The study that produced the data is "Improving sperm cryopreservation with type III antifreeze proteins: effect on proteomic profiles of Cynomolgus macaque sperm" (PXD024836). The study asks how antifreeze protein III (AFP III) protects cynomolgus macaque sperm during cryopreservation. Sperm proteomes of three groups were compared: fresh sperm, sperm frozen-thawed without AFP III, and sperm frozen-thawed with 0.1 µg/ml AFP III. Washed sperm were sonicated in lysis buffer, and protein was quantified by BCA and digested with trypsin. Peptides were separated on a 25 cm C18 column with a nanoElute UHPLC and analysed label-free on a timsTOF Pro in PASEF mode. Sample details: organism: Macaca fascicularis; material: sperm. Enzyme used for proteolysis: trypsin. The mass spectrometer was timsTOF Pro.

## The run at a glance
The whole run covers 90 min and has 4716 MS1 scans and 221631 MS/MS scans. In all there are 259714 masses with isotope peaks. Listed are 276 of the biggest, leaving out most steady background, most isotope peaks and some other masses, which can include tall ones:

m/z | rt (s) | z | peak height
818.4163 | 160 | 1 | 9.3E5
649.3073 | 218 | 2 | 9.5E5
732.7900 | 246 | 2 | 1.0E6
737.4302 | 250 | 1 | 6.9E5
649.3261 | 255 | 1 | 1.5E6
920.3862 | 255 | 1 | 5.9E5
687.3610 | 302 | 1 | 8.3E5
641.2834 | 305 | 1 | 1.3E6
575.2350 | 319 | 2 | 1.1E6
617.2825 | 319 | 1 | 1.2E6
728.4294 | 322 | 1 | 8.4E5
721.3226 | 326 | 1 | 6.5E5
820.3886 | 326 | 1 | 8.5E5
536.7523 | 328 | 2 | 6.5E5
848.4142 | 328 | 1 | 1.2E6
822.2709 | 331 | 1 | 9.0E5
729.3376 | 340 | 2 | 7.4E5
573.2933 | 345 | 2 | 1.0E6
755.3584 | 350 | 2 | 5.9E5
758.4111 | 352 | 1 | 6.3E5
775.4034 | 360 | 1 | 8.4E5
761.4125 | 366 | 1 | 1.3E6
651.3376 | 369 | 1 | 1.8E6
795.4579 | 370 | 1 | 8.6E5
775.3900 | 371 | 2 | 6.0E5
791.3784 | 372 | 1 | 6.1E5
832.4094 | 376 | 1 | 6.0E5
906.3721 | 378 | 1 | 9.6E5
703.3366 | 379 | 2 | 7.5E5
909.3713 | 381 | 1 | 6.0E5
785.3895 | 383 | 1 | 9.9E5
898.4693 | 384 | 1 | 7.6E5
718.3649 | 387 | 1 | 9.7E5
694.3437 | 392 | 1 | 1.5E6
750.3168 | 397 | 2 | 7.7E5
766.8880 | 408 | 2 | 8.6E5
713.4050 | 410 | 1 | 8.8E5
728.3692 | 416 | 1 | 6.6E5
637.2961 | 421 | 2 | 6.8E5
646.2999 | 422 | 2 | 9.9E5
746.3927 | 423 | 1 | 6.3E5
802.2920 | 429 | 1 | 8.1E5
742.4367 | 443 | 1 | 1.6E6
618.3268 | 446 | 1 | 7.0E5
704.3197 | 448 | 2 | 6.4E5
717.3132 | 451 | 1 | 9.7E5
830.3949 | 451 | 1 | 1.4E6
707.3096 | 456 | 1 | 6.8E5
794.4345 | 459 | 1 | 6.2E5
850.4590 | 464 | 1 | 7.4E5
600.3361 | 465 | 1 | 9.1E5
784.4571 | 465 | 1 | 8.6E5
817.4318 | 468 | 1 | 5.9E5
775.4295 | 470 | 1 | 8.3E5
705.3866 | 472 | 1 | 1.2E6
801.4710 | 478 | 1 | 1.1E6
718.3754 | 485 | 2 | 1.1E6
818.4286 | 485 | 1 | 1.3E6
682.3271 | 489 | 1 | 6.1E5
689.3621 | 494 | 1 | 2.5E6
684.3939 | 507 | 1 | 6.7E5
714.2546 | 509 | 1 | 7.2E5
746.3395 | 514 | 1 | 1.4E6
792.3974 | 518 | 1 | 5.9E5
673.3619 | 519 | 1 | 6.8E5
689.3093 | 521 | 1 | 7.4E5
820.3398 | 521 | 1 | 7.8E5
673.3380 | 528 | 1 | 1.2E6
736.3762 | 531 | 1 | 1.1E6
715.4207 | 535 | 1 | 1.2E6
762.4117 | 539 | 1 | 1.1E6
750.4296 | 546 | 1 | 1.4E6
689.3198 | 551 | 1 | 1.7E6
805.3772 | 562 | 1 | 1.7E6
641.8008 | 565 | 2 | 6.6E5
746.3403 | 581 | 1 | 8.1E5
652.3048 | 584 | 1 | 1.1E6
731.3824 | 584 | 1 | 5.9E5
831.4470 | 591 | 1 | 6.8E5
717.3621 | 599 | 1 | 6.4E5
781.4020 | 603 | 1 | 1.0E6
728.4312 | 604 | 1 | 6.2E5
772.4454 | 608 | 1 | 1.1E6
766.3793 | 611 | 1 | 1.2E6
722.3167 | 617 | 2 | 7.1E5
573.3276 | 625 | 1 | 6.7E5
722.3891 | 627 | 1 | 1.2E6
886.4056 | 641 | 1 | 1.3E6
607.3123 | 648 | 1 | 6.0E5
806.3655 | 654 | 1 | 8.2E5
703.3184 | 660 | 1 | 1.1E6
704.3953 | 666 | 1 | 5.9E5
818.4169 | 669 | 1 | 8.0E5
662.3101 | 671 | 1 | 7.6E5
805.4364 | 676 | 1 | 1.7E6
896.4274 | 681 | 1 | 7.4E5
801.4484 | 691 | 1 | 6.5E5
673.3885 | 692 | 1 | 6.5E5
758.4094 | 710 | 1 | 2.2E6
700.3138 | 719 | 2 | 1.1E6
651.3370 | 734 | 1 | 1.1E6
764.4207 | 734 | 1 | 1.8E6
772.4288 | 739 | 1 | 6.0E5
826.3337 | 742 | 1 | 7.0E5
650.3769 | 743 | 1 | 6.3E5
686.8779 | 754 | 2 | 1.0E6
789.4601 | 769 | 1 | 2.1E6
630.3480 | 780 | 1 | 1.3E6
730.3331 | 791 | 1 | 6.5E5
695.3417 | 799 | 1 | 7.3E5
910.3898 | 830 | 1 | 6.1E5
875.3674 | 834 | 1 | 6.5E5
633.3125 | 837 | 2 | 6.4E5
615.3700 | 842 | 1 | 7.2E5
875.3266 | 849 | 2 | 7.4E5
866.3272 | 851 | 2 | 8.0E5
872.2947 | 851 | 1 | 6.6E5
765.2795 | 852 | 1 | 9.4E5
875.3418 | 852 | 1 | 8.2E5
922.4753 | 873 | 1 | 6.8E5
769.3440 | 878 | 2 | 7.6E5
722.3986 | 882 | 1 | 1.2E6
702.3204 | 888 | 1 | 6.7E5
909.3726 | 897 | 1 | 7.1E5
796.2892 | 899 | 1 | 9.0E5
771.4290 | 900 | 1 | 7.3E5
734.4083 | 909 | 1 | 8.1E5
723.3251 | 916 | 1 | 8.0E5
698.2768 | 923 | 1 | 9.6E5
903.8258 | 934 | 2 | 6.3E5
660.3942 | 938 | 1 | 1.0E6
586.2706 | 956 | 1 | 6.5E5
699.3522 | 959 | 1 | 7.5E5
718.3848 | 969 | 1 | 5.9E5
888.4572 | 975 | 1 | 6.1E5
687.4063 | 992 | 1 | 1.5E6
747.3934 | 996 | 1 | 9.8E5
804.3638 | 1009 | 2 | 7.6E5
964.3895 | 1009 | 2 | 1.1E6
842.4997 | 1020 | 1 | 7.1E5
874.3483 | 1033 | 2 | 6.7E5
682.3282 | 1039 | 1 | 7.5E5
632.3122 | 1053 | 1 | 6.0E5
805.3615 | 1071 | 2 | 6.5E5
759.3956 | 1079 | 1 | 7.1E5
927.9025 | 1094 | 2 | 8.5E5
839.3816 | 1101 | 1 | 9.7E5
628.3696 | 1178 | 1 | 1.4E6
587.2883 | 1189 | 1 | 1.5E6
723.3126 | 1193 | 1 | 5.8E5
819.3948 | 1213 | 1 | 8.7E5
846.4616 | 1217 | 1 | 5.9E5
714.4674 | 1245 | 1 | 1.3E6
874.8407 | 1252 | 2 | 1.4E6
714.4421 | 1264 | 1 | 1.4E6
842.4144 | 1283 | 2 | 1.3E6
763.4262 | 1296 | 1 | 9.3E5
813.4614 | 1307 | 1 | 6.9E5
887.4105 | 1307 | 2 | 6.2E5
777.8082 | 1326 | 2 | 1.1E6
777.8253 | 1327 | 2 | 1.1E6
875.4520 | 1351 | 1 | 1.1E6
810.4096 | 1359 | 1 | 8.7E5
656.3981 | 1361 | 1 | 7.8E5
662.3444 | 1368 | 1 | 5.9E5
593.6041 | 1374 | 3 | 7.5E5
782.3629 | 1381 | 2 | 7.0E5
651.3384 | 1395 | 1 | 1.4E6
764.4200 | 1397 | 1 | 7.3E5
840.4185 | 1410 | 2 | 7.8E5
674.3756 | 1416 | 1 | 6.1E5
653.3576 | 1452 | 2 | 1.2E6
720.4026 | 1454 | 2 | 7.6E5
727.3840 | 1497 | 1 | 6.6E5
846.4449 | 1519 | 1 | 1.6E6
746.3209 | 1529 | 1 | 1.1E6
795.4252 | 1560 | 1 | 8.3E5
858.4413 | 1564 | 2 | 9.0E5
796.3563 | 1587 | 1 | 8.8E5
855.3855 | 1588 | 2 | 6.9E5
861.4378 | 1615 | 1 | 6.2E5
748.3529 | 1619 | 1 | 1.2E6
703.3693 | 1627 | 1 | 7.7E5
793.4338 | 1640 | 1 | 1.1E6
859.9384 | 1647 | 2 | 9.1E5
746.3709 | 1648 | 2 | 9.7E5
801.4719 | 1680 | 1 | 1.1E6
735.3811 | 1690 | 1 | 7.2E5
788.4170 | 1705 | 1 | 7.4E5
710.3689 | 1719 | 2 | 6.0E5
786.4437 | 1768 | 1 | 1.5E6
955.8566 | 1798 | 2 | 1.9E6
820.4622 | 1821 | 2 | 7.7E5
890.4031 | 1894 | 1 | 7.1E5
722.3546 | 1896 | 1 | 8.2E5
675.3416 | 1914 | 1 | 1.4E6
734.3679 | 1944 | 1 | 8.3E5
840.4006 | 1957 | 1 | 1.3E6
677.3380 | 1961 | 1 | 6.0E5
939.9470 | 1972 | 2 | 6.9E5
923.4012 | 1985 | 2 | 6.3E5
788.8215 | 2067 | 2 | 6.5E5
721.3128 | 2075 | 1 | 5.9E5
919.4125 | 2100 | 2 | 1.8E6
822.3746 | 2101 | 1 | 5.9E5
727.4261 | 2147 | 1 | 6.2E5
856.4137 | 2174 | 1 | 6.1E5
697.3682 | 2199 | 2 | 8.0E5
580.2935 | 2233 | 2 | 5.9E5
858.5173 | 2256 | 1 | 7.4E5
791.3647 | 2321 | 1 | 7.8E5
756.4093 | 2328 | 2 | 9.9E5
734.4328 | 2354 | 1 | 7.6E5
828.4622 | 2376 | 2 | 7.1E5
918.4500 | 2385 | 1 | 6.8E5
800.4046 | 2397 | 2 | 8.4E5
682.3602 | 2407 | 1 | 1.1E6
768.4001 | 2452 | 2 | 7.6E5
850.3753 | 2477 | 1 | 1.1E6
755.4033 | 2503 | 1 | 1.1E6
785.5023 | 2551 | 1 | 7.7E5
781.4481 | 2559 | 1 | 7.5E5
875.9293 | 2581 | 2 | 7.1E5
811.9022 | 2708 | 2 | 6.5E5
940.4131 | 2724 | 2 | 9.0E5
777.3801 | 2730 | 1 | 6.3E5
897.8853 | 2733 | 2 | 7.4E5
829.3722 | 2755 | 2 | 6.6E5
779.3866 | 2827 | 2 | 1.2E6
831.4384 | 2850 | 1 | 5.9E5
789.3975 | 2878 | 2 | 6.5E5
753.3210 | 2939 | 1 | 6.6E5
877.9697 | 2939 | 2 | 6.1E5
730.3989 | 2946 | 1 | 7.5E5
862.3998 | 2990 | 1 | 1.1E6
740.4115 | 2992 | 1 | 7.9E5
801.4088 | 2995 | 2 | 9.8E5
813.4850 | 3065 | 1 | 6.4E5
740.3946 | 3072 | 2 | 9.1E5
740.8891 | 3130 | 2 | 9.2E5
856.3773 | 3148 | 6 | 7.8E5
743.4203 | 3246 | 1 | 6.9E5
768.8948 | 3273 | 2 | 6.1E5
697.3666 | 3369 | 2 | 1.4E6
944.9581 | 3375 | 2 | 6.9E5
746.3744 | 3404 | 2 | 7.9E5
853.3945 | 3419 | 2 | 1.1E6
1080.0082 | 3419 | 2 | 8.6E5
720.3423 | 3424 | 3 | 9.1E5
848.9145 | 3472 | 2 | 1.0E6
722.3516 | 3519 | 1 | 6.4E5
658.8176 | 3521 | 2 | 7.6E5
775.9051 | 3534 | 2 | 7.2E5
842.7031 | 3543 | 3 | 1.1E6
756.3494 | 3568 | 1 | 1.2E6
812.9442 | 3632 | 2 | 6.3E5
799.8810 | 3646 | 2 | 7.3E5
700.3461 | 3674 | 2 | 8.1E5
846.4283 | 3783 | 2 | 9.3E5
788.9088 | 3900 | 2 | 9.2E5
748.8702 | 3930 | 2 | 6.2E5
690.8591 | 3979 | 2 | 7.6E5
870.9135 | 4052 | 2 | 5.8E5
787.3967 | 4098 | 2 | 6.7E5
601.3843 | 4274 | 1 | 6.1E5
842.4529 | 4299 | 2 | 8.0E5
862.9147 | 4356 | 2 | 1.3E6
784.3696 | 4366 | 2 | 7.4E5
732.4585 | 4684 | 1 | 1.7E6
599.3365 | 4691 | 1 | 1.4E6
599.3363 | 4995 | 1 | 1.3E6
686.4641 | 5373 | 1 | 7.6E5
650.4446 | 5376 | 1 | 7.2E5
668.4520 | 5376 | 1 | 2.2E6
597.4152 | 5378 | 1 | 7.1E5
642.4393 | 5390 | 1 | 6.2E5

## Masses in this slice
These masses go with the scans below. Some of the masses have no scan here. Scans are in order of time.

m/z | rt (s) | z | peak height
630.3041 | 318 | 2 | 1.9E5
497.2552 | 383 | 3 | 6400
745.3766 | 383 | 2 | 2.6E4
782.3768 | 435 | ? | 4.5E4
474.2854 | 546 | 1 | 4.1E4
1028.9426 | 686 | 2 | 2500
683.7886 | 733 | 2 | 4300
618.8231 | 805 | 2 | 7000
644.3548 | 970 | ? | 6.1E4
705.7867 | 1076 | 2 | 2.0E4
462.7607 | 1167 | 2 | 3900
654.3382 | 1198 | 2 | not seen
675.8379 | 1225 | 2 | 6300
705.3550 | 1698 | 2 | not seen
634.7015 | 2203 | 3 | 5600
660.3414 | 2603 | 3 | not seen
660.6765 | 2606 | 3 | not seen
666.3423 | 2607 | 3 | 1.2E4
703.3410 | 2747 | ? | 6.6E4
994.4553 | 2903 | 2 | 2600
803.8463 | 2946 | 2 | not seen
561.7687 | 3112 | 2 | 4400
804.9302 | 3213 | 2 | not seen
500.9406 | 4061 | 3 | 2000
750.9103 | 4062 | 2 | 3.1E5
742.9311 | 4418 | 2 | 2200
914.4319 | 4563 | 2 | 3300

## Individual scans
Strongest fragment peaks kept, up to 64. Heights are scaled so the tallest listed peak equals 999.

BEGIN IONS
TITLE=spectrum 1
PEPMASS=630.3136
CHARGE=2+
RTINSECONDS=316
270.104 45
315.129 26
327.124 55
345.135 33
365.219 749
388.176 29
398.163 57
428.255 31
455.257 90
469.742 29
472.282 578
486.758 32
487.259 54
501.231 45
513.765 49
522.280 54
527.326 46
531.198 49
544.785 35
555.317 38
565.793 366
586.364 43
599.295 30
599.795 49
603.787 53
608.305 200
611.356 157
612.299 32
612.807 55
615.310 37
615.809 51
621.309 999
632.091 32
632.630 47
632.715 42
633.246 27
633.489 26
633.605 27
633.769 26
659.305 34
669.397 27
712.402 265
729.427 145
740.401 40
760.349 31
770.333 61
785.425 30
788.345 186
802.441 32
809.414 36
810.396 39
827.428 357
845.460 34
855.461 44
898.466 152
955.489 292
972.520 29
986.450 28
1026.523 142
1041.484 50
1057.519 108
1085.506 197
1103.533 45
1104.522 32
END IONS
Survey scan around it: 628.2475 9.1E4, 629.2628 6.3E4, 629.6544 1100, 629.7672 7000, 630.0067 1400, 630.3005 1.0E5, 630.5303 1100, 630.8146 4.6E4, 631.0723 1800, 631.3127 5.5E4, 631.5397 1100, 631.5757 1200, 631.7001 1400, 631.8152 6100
Assignments: precursor-H2O++ 621.309 | y6++ 365.219 | y4+ 472.282 | y11++ 565.793 | y7-NH3+ 827.428 | y9-NH3+ 955.489 | y6-NH3+ 712.402 | b11+ 1085.506 | b8+ 788.345 | y5-NH3+ 611.356 | y8-NH3+ 898.466 | y6+ 729.427 | y10-NH3+ 1026.523 | a11+ 1057.519 | y4-NH3+ 455.257 | b8-H2O+ 770.333 | b5-H2O+ 398.163 | b4-H2O+ 327.124 | y10++ 522.280 | y10-NH3++ 513.765 | b6+ 531.198 | b3-H2O+ 270.104 | b4+ 345.135 | y9++ 486.758 | a8+ 760.349 | y9+ 972.520 | b10+ 986.450 | AGAD internal 315.129
Hits: {"ESAGADTRPTVR": "99%"}

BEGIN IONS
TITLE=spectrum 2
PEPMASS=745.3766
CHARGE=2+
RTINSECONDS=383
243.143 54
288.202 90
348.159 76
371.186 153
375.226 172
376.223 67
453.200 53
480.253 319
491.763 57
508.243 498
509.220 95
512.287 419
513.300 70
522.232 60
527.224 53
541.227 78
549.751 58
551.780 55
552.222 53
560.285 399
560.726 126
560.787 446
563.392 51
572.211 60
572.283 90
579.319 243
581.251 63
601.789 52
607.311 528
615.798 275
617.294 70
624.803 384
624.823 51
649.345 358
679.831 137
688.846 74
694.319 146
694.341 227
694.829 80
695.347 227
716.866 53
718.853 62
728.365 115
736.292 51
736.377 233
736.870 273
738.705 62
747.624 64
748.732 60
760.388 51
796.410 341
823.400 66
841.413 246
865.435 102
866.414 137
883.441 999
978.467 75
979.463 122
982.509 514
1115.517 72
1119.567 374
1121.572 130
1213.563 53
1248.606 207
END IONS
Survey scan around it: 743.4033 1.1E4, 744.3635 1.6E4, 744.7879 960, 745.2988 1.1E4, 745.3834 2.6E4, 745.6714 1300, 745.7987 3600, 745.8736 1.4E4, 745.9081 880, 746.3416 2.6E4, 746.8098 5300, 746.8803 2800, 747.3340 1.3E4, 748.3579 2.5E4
Assignments: y7+ 883.441 | b5+ 607.311 | y8+ 982.509 | b4+ 508.243 | y9++ 13C 560.787 | y4+ 512.287 | y9++ 560.285 | y10++ 624.803 | y9+ 1119.567 | y5+ 649.345 | y6+ 796.410 | a4+ 480.253 | y10-H2O++ 615.798 | precursor-NH3++ 736.870 | b7+ 841.413 | a5+ 579.319 | precursor-H2O++ 736.377 | b6+ 694.341 | y10+ 1248.606 | y3+ 375.226 | b3+ 371.186 | y7-NH3+ 866.414 | y11-H2O++ 679.831 | y7-H2O+ 865.435 | SFHH internal 509.220 | y2+ 288.202 | b8+ 978.467 | y11++ 688.846 | b9+ 1115.517 | b7-H2O+ 823.400 | b9-NH3++ 549.751 | y8++ 491.763 | y9-NH3++ 551.780 | EHVS internal 453.200 | b10++ 601.789
Hits: {"LQEHVSFHHSIR": "99%"}

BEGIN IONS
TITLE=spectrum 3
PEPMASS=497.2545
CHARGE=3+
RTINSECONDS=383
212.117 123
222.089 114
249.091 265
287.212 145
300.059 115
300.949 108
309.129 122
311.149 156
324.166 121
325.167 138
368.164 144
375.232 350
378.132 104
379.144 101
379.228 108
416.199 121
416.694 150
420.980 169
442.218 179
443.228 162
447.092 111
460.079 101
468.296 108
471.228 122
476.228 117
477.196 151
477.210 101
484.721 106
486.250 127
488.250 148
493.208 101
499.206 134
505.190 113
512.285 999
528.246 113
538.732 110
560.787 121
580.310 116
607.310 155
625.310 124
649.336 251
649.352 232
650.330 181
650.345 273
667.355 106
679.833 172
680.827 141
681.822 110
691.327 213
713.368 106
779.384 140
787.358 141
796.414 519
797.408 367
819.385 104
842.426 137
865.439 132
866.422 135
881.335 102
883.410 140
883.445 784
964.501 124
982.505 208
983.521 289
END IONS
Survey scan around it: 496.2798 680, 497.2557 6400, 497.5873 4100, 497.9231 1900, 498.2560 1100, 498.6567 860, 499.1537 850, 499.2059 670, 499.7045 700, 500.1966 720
The same neutral mass as scan 2, in a different charge state and at about the same time. Recurring here: that scan's b5+, y3+, y4+, y5+, y6+, y7+ and y8+.
Assignments: y4+ 512.285 | y7+ 883.445 | y6+ 796.414 | y3+ 375.232 | b11-H2O++ 649.336 | y5+ 649.352 | y8+ 982.505 | y7++ 442.218 | y11-H2O++ 679.833 | b5+ 607.310 | y6-NH3+ 779.384 | y7-NH3+ 866.422 | y7-H2O+ 865.439 | y8-H2O+ 964.501 | HVSF internal 471.228 | HVS internal 324.166
Hits: {"LQEHVSFHHSIR": "99%"}

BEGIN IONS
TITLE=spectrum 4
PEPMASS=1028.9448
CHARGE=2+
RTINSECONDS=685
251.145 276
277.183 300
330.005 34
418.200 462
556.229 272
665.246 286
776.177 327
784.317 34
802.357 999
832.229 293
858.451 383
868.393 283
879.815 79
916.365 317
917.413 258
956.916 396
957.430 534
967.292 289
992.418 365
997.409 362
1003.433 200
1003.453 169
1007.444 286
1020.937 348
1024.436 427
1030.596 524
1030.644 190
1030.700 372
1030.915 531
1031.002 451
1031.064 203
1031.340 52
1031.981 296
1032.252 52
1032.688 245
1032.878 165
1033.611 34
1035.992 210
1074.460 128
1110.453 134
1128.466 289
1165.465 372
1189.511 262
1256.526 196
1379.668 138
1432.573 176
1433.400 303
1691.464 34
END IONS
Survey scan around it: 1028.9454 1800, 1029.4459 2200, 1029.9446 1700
Assignments: y7+ 802.357 | y3+ 418.200 | b7+ 868.393 | b2+ 251.145 | y11+ 1189.511 | y13+ 1432.573 | y9+ 1003.453 | y10+ 1074.460
Hits: {"HLLC[+57.0215]TNEDASNPASEDQR": "90%"}

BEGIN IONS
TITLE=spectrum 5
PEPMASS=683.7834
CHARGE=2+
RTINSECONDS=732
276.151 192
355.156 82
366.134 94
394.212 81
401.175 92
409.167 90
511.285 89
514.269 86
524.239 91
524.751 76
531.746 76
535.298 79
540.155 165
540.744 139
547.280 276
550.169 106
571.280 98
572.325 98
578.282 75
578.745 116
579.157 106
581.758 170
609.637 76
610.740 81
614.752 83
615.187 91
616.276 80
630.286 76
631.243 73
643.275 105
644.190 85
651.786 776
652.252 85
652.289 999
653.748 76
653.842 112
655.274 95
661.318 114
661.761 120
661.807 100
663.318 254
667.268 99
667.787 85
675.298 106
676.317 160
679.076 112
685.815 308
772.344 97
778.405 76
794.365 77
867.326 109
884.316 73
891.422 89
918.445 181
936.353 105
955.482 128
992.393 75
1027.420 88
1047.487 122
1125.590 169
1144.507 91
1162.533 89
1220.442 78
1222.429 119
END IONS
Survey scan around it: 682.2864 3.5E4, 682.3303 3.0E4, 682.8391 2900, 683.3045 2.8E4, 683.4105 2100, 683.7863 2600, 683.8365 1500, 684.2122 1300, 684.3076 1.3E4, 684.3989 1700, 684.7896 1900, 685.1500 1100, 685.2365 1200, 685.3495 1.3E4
Assignments: precursor-CH4SO++ 13C 652.289 | precursor-CH4SO++ 651.786 | y4+ 547.280 | y2+ 276.151 | y7+ 918.445 | y9++ 581.758 | y5+ 676.317 | y8+ 1047.487 | y10++ 655.274 | y8++ 524.239 | y9-H2O+ 1144.507 | y9+ 1162.533 | b9-CH4SO+ 1027.420 | b10++ 610.740 | b10+ 1220.442
Hits: {"GM[+15.9949]DEELERDEK": "99%"}

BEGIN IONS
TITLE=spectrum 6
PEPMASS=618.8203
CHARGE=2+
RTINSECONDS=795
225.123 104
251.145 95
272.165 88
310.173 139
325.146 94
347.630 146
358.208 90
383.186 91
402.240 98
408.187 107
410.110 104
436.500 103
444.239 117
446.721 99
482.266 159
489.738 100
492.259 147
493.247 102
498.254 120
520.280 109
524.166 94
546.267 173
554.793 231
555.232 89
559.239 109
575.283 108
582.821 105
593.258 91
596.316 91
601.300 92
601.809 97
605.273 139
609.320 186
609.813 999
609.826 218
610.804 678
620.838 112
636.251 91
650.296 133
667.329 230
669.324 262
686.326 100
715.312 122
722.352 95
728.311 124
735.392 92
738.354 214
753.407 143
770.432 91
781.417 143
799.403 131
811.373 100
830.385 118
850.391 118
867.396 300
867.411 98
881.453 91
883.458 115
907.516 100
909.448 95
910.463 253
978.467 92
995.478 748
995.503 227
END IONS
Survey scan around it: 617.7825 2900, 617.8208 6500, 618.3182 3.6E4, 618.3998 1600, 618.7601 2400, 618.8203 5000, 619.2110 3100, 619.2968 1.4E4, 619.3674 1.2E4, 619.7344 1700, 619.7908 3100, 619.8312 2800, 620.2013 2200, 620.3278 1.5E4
Assignments: b8-NH3+ 910.463 | y9++ 554.793 | b6-H2O+ 667.329 | y8+ 995.503 | precursor-H2O++ 609.826 | y6+ 738.354 | y5+ 609.320 | b4-NH3+ 482.266 | b7-NH3+ 781.417 | y2+ 310.173 | y8++ 498.254 | y7-NH3+ 850.391 | b2-NH3+ 225.123 | y8-NH3++ 489.738 | y7+ 867.411 | b8-H2O+ 909.448 | y8-NH3+ 978.467
Hits: {"QLKEEGIEYK": "99%"}

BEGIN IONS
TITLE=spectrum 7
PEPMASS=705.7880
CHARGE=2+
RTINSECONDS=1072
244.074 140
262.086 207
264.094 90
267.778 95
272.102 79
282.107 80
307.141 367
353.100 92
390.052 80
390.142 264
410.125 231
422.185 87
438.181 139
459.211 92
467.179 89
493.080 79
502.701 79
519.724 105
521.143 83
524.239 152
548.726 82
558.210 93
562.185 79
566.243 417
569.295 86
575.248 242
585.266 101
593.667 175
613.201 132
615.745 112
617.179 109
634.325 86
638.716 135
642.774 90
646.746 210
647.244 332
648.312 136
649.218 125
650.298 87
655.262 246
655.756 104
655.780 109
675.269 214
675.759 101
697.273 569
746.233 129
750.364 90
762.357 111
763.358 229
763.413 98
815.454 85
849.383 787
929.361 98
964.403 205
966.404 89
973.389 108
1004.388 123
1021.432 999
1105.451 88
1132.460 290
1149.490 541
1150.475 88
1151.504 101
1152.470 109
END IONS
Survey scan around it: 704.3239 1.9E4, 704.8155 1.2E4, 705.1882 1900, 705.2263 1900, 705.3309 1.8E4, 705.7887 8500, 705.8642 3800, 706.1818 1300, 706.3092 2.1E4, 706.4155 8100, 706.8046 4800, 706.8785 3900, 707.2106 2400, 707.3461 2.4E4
Assignments: y10+ 1021.432 | y8+ 849.383 | precursor-NH3++ 697.273 | y11+ 1149.490 | y11-H2O++ 566.243 | y2+ 307.141 | y12-NH3++ 13C 647.244 | y11-NH3+ 1132.460 | b3+ 390.142 | y12++ 655.262 | y11++ 575.248 | y12-NH3++ 646.746 | b2+ 262.086 | y9+ 964.403 | b2-H2O+ 244.074 | y3+ 438.181 | y5+ 648.312 | b8-NH3+ 746.233 | b6+ 649.218 | y7+ 762.357 | b10+ 973.389 | y10-NH3++ 502.701 | b5+ 562.185
Hits: {"TC[+57.0215]QGDSGGPLMC[+57.0215]K": "99%"}

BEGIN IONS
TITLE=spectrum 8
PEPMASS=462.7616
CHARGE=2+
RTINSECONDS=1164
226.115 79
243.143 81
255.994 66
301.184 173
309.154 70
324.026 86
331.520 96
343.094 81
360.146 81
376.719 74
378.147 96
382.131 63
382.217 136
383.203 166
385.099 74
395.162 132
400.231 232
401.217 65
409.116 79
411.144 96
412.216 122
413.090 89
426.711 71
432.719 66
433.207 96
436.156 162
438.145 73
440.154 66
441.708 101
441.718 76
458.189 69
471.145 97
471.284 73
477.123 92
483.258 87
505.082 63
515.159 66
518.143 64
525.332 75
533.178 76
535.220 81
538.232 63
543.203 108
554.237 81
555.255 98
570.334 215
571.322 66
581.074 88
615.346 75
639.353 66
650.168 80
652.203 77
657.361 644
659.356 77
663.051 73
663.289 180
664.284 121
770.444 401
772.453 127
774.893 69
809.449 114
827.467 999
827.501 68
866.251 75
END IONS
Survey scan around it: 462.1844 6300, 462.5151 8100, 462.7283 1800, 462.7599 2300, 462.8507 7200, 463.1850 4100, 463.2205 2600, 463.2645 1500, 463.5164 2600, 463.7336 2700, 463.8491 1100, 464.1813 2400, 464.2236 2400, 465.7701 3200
Assignments: y8+ 827.467 | y6+ 657.361 | y7+ 770.444 | y3+ 400.231 | y5+ 570.334 | y3-NH3+ 383.203 | y3-H2O+ 382.217 | b5+ 412.216 | y8-H2O+ 809.449 | y7-H2O++ 376.719 | y6-H2O+ 639.353
Hits: {"PGLSGLPQR": "99%"}

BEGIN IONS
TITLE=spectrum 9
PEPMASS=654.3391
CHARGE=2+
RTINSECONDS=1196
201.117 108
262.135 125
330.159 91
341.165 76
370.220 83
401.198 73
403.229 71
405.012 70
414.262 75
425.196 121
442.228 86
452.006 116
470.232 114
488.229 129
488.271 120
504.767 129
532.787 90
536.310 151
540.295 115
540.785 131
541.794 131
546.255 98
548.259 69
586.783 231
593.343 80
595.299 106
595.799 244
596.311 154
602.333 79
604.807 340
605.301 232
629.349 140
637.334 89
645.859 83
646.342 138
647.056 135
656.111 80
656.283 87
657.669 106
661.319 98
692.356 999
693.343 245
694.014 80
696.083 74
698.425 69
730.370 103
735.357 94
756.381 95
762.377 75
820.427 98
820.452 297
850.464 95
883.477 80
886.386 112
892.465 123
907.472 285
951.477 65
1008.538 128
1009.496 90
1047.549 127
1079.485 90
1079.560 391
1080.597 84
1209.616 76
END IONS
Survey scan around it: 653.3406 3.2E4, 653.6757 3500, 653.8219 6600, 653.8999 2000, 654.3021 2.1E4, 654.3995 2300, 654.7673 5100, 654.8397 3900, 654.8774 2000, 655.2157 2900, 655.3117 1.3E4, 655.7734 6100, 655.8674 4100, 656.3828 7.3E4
Assignments: y6+ 692.356 | y10+ 1079.560 | y11++ 604.807 | y7+ 820.452 | y8+ 907.472 | y11-H2O++ 595.799 | b5+ 488.229 | y9++ 504.767 | y9+ 1008.538 | y2+ 262.135 | y3+ 425.196 | y10++ 540.295 | a2+ 201.117 | y5+ 595.299 | b9+ 883.477 | b4+ 401.198
Hits: {"VEATSKPGLYDK": "99%"}

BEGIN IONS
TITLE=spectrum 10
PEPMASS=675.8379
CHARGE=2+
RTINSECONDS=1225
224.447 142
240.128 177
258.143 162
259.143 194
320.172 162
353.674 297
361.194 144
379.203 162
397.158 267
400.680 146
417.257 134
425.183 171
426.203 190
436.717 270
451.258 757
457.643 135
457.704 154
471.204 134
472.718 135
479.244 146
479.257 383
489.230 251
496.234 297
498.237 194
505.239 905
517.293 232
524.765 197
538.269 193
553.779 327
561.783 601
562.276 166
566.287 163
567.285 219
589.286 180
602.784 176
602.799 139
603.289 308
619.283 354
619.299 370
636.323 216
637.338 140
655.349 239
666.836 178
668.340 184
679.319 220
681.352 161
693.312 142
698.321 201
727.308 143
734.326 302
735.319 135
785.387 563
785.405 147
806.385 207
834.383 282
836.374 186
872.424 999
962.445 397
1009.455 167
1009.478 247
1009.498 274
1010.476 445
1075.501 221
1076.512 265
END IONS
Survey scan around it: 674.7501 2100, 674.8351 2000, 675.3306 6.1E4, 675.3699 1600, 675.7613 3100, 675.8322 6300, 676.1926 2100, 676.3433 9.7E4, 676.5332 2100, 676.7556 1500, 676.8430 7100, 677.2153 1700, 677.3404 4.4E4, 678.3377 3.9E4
Assignments: y7+ 872.424 | y8++ 505.239 | y9++ 561.783 | b8+ 962.445 | b4+ 479.257 | y10++ 619.299 | y8-H2O++ 496.234 | b7+ 834.383 | y8+ 1009.498 | y7++ 436.717 | y4+ 517.293 | b6-H2O+ 679.319 | b9++ 538.269 | precursor-H2O++ 666.836 | b5+ 566.287 | y2-H2O+ 258.143 | y6+ 785.405 | y5-NH3+ 637.338 | b10++ 602.799 | b8-H2O++ 472.718
Hits: {"LDIHSMHQLEK": "99%"}

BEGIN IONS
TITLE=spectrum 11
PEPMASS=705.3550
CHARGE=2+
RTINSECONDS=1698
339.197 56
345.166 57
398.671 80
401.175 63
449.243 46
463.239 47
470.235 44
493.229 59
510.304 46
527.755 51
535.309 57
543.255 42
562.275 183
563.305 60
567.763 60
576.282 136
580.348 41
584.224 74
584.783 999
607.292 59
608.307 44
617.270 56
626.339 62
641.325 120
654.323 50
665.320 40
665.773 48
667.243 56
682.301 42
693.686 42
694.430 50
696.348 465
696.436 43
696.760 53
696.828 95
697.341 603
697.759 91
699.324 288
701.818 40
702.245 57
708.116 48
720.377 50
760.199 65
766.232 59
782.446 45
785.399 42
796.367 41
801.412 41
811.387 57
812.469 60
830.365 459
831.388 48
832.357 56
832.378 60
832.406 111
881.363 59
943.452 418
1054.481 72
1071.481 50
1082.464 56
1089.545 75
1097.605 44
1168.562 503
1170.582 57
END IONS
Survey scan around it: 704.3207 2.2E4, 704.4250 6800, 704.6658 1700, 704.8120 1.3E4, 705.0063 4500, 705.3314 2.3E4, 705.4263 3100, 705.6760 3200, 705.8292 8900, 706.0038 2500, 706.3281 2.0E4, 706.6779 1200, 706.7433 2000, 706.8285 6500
Assignments: y10++ 584.783 | y10+ 1168.562 | precursor-H2O++ 696.348 | y7+ 830.365 | y8+ 943.452 | y6+ 699.324 | y5+ 562.275 | y11++ 641.325 | precursor-NH3++ 696.828 | y9-NH3+ 1054.481 | b5-NH3+ 563.305 | PQIMH internal 607.292 | b3+ 339.197 | b4-H2O+ 449.243 | PQIM internal 470.235 | y6-NH3+ 682.301 | b5+ 580.348
Hits: {"QLPQIMHGC[+57.0215]GIR": "99%"}

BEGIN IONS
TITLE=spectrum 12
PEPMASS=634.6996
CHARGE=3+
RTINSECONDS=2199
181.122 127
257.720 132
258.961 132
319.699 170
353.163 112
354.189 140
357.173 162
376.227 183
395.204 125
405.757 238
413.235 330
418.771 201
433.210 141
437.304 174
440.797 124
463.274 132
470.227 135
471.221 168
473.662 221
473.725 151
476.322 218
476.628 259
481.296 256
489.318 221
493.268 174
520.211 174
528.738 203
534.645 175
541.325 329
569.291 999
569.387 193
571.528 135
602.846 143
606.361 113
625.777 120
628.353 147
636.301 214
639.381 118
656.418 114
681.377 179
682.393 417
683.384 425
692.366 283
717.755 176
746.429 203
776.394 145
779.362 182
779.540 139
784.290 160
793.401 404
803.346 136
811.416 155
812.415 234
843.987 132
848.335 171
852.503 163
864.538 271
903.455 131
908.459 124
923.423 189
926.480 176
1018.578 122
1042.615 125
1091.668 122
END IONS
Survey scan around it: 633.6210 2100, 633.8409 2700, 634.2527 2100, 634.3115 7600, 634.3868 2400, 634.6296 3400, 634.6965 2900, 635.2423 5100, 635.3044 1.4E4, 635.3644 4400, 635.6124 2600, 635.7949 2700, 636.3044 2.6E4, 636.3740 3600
Assignments: y5+ 569.291 | y6+ 682.393 | y7-H2O+ 793.401 | b4+ 413.235 | b5+ 541.325 | b8+ 864.538 | b9++ 489.318 | y12++ 681.377 | b6++ 319.699 | y15++ 852.503 | y7+ 811.416 | y15-NH3++ 843.987 | y8-NH3+ 908.459 | b10+ 1091.668
Hits: {"PTTLKPIILNEIIDGHK": "40%", "PTTLKPIILNEIVDAHK": "25%", "none of these": "35%"}
The fragments do not clearly separate these candidates.

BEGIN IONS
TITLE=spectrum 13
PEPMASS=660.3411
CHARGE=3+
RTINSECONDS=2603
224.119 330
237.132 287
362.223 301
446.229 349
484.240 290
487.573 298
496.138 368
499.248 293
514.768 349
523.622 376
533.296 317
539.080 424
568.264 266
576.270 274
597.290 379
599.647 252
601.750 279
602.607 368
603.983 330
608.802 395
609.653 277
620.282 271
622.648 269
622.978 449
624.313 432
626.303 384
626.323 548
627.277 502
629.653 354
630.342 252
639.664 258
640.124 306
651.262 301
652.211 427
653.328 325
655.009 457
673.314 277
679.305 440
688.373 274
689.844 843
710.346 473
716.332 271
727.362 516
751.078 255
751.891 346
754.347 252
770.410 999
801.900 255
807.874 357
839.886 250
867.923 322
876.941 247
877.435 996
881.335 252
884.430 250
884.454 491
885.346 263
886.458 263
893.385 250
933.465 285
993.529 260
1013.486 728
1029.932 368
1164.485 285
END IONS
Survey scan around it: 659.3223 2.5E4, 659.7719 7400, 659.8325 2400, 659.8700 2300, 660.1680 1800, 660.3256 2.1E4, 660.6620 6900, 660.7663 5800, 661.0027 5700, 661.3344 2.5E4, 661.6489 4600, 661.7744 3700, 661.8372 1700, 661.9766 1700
Assignments: y8+ 770.410 | y10+ 1013.486 | y9+ 884.454 | y17+++ 13C 622.978 | y16-H2O++ 867.923 | y5+ 533.296 | y17++ 933.465 | y17+++ 622.648 | y6+ 630.342 | y16++ 876.941
Hits: {"LLFEVHNIENAS[-18.0106]PATVSR": "35%", "none of these": "65%"}

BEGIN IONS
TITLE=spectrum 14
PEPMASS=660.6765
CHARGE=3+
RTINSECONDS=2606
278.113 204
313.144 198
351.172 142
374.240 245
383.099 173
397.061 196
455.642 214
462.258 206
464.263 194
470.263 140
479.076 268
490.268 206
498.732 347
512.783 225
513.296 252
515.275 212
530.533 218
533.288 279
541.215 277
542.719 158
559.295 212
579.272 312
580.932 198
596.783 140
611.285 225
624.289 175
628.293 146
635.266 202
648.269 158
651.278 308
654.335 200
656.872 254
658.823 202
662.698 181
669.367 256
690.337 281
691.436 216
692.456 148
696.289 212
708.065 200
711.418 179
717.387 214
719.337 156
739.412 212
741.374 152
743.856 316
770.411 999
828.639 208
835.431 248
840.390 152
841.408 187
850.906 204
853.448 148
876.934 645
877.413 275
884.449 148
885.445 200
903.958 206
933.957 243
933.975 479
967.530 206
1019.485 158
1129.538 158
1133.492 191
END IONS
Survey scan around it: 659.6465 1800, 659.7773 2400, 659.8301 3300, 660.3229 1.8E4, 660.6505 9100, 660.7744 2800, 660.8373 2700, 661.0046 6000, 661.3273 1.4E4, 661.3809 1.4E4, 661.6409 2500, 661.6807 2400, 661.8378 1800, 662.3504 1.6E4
Assignments: y8-H2O+ 770.411 | y17++ 933.975 | y10-H2O++ 498.732 | y16++ 877.413 | b7-H2O+ 835.431 | b3+ 374.240 | y7+ 717.387 | b6+ 739.412 | y4+ 462.258 | y9+ 885.445 | a6+ 711.418 | b7+ 853.448 | VHN internal 351.172
Hits: {"LLFEVHNIEN[-17.0265]ASPATVSR": "40%", "none of these": "60%"}

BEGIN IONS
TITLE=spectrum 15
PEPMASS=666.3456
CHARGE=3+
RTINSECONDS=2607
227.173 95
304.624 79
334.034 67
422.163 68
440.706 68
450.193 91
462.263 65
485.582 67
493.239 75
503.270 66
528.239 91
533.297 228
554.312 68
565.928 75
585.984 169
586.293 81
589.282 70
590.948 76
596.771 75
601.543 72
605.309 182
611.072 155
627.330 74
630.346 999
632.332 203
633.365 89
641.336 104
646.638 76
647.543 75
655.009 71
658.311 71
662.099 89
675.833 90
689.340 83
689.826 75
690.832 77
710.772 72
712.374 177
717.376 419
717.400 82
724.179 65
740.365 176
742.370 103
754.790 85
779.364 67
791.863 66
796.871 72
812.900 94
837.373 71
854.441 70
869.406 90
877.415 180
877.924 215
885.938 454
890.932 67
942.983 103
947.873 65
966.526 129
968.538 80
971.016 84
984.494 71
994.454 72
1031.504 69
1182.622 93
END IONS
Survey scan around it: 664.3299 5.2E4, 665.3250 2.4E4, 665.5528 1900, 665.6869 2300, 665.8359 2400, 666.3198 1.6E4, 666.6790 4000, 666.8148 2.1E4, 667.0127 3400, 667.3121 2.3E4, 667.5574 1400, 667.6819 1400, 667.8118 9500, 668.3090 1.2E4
Assignments: y6+ 630.346 | y16++ 885.938 | y5+ 533.297 | y16-NH3++ 13C 877.924 | b11-NH3++ 632.332 | b10++ 605.309 | y16-NH3++ 877.415 | b8+ 966.526 | b2+ 227.173 | b12-NH3++ 675.833 | y13-H2O++ 689.340 | y7+ 717.400 | y13-NH3++ 689.826 | y10+ 1031.504 | y4+ 462.263
Hits: {"LLFEVHNIENASPATVSR": "90%"}

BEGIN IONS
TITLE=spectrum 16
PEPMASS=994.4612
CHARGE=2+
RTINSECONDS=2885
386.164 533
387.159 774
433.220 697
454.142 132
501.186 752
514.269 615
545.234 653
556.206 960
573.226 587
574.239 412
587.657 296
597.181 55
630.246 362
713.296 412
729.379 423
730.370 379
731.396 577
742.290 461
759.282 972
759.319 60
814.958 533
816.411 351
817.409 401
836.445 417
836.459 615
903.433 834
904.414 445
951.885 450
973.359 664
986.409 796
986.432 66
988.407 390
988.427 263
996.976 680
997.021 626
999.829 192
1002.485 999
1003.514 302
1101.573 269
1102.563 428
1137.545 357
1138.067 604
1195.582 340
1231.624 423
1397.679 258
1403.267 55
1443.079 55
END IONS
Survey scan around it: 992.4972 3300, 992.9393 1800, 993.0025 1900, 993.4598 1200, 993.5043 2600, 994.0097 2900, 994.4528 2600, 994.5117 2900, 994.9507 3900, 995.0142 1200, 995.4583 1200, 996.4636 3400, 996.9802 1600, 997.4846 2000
Assignments: y10+ 1002.485 | b7+ 759.282 | b5-NH3+ 556.206 | y9+ 903.433 | b3+ 387.159 | a5+ 545.234 | b5+ 573.226 | AGEQ internal 386.164 | y7+ 729.379 | b6+ 630.246 | y8+ 816.411 | y11+ 1101.573 | y14-H2O+ 1397.679 | b9+ 986.432
Hits: {"[-18.0106]-EFQDAGEQVVSSPADVAEK": "75%", "none of these": "25%"}

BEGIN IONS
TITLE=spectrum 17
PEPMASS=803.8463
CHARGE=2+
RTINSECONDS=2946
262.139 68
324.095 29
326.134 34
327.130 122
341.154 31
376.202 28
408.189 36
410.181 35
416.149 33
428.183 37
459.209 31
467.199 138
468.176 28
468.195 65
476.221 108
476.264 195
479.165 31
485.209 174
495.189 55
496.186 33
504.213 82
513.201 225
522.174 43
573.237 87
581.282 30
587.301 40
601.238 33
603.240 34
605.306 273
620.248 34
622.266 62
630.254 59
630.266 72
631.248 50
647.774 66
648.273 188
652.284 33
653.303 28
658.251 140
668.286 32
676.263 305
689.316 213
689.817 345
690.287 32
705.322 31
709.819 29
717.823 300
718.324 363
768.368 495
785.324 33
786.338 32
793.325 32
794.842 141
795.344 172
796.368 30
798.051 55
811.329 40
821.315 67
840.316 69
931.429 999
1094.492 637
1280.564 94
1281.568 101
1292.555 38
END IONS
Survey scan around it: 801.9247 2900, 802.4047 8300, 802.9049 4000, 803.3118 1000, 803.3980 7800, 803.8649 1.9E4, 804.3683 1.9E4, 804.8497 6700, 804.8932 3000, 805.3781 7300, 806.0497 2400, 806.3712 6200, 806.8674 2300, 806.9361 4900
Assignments: y7+ 931.429 | y8+ 1094.492 | y6+ 768.368 | y11++ 13C 718.324 | y10++ 13C 689.817 | b6+ 676.263 | y11++ 717.823 | y5+ 605.306 | b5+ 513.201 | y10++ 689.316 | y4+ 476.264 | a6+ 648.273 | a5+ 485.209 | precursor-H2O++ 13C 795.344 | precursor-H2O++ 794.842 | b6-H2O+ 658.251 | b4+ 327.130 | y9+ 13C 1281.568 | y9+ 1280.564 | y2+ 262.139 | b7-H2O+ 821.315 | b5-H2O+ 495.189 | y5-H2O+ 587.301 | GPW internal 341.154
Hits: {"GDGPWYYYETIDK": "99%"}

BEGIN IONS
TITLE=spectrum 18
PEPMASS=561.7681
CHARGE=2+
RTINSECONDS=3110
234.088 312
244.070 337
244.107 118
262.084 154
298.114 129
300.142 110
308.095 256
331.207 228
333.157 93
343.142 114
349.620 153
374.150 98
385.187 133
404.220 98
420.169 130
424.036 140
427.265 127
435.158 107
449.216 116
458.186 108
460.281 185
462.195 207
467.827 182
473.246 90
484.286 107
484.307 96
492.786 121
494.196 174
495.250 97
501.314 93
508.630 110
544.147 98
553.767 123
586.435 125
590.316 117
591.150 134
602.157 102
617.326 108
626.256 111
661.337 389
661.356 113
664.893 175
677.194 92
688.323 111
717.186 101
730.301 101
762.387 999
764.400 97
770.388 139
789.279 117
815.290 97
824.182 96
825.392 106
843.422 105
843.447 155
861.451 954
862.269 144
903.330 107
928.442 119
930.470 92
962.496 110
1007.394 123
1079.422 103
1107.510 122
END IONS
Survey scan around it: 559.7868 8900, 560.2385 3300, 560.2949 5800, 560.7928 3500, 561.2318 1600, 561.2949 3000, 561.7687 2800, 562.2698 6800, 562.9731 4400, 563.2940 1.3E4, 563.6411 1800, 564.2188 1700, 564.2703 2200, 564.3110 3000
Assignments: y7+ 762.387 | y8+ 861.451 | y6+ 661.337 | b2-H2O+ 244.070 | a2+ 234.088 | y3+ 331.207 | b4+ 462.195 | y8-H2O+ 843.447 | b2+ 262.084 | y4-NH3+ 427.265 | b3-H2O+ 343.142 | y9+ 962.496 | y5-NH3+ 484.286 | a3+ 333.157 | y5+ 501.314 | y9-NH3++ 473.246
Hits: {"C[+57.0215]TVTC[+57.0215]GIGVR": "99%"}

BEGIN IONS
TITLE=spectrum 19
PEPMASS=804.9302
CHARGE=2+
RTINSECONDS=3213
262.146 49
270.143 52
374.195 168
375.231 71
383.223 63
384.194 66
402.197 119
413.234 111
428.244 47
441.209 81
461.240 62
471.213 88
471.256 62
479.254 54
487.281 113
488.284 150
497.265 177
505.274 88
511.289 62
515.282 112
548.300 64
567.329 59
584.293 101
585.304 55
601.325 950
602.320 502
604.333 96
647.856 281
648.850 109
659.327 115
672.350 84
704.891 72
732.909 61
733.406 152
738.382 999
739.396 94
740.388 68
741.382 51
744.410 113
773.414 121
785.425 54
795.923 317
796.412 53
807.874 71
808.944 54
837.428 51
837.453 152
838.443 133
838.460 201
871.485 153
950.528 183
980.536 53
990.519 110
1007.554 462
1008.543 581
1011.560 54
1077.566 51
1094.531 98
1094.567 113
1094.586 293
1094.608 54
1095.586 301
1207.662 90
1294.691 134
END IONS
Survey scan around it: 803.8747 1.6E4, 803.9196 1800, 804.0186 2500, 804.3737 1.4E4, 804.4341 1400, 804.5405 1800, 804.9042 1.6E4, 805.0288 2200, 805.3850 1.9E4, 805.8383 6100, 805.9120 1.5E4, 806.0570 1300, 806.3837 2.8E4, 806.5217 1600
Assignments: y6+ 738.382 | y5+ 601.325 | b11+ 1008.543 | b7+ 602.320 | y9+ 1007.554 | precursor-H2O++ 795.923 | y10+ 13C 1095.586 | y10+ 1094.586 | y12++ 647.856 | y8+ 950.528 | b6-H2O+ 497.265 | b10+ 871.485 | y7+ 837.453 | y12+ 1294.691 | b5+ 402.197 | b8+ 659.327 | a6+ 487.281 | b6+ 515.282 | b11-H2O+ 990.519 | b7-H2O+ 584.293 | y11++ 604.333 | y11+ 1207.662 | y3+ 375.231 | b5-H2O+ 384.194 | y14++ 732.909 | precursor-NH3++ 796.412 | a11+ 980.536 | y10-NH3+ 1077.566 | y2+ 262.146
Hits: {"GSGLSLSGIVHPELSR": "50%", "GSGLSLSGLVHPELSR": "50%"}
These differ only by I and L, which have the same mass.

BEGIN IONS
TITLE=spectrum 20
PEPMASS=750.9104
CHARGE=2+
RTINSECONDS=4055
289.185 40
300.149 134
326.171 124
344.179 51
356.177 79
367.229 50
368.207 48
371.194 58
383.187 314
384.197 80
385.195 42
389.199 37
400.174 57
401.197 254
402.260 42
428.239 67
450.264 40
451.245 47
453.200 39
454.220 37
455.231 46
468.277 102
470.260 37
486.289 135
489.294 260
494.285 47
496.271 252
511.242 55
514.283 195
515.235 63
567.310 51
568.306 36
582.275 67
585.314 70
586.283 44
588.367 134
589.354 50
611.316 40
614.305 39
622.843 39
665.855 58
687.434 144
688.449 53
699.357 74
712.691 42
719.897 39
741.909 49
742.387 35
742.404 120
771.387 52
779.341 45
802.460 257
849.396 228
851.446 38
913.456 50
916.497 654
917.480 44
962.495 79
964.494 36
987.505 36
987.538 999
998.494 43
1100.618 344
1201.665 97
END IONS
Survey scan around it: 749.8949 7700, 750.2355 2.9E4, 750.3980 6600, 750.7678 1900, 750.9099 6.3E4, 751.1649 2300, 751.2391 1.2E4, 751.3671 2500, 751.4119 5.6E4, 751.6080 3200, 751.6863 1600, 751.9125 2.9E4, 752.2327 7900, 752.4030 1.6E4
Assignments: y10+ 987.538 | y9+ 916.497 | y11+ 1100.618 | b4-H2O+ 383.187 | y5+ 489.294 | y8+ 802.460 | b4+ 401.197 | b5-H2O+ 496.271 | b5+ 514.283 | y7+ 687.434 | a5+ 486.289 | y6+ 588.367 | b3+ 300.149 | precursor-NH3++ 742.404 | y12+ 1201.665 | b7+ 699.357 | b6+ 585.314 | y13++ 665.855 | LET internal 344.179 | b6-H2O+ 567.310 | b9+ 913.456 | precursor-H2O++ 741.909 | y4+ 402.260 | y3+ 289.185
Hits: {"GLETIANDVVSLAAK": "99%"}

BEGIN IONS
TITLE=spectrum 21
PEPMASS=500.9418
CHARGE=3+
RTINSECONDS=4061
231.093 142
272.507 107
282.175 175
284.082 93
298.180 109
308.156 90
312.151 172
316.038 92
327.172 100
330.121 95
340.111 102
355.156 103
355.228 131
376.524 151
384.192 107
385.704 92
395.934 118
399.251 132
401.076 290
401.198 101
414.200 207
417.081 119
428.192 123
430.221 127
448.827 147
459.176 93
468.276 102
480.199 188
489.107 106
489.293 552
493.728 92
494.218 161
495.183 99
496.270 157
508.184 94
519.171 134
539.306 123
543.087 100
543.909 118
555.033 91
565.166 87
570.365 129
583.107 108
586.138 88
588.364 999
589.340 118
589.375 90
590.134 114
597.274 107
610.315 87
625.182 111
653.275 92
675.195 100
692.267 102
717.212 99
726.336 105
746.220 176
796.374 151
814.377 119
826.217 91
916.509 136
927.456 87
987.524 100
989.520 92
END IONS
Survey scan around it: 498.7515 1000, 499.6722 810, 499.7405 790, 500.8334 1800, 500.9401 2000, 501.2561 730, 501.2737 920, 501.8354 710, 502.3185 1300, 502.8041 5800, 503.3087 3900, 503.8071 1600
Same neutral mass as scan 20, in a different charge state and at about the same time. The peaks in common include that scan's b4+, y6+ and y9+.
Assignments: y6+ 588.364 | b5-H2O+ 496.270 | b8-H2O+ 796.374 | y9+ 916.509 | y6-H2O+ 570.365 | b4+ 401.198
Hits: {"GLETIANDVVSLAAK": "60%", "none of these": "40%"}

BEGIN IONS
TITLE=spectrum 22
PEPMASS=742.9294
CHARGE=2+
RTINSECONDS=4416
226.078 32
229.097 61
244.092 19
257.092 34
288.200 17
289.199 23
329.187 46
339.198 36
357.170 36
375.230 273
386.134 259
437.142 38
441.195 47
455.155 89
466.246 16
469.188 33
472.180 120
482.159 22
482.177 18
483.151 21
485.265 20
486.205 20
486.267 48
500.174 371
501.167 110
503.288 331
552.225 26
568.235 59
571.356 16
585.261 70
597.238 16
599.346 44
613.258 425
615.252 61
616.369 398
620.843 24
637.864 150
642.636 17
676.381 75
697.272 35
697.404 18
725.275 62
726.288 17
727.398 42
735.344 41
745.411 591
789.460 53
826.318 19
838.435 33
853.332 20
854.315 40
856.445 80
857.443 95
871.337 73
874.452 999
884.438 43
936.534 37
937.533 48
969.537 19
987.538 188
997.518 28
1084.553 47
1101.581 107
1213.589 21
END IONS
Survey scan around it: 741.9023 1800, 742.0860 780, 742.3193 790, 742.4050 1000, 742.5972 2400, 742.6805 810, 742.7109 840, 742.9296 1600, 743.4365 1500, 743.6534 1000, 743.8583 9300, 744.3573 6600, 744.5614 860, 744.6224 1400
Assignments: y11++ 637.864 | y6+ 676.381 | y7+ 789.460 | y3+ 329.187 | y8+ 936.534 | y4+ 466.246
Hits: {"PLPLQFLPLHPGR": "50%", "none of these": "50%"}

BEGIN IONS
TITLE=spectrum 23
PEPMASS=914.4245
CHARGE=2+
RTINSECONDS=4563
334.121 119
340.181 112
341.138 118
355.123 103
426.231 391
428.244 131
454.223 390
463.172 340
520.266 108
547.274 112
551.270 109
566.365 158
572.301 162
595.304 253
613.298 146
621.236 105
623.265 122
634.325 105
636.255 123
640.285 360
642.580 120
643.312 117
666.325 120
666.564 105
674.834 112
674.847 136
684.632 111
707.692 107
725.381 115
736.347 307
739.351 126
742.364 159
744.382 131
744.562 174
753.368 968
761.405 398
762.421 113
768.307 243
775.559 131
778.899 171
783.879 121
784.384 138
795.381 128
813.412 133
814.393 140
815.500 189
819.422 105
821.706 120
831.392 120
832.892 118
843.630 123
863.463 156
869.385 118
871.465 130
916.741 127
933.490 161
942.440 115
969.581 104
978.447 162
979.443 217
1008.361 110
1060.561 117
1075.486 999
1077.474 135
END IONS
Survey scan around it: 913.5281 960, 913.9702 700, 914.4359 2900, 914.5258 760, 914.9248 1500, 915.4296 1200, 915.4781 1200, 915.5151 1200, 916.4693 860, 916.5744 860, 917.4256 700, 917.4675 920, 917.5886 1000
Assignments: y10+ 1075.486 | b7+ 753.368 | IPEN internal 454.223 | b6+ 640.285 | y4-H2O+ 463.172 | b7-NH3+ 736.347 | PPLTAD internal 595.304 | y7+ 768.307 | y9+ 978.447 | b6-NH3+ 623.265 | y3+ 334.121 | b10+ 1060.561 | a7+ 725.381 | IPE internal 340.181
Hits: {"DAIPENLPPLTADFAED": "85%", "none of these": "15%"}

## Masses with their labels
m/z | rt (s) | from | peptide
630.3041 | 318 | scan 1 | ESAGADTRPTVR
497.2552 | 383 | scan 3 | LQEHVSFHHSIR
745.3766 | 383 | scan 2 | LQEHVSFHHSIR
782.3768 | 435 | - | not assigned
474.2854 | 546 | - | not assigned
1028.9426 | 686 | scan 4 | HLLC[+57.0215]TNEDASNPASEDQR
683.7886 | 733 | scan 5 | GM[+15.9949]DEELERDEK
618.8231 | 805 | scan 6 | QLKEEGIEYK
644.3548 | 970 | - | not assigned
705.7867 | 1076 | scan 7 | TC[+57.0215]QGDSGGPLMC[+57.0215]K
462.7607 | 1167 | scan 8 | PGLSGLPQR
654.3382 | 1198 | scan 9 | VEATSKPGLYDK
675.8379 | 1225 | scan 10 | LDIHSMHQLEK
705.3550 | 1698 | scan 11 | QLPQIMHGC[+57.0215]GIR
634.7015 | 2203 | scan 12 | PTTLKPIILNEIIDGHK (only a guess)
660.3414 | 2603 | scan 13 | LLFEVHNIENAS[-18.0106]PATVSR (only a guess)
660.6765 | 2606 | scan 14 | LLFEVHNIEN[-17.0265]ASPATVSR (only a guess)
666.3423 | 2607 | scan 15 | LLFEVHNIENASPATVSR
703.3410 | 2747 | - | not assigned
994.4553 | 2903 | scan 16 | [-18.0106]-EFQDAGEQVVSSPADVAEK (uncertain)
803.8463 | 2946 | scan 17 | GDGPWYYYETIDK
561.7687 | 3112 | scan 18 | C[+57.0215]TVTC[+57.0215]GIGVR
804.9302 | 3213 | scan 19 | GSGLSLSGIVHPELSR (I or L uncertain)
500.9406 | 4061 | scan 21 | GLETIANDVVSLAAK (uncertain)
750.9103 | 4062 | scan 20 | GLETIANDVVSLAAK
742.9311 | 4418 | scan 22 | PLPLQFLPLHPGR (uncertain)
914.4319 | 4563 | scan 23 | DAIPENLPPLTADFAED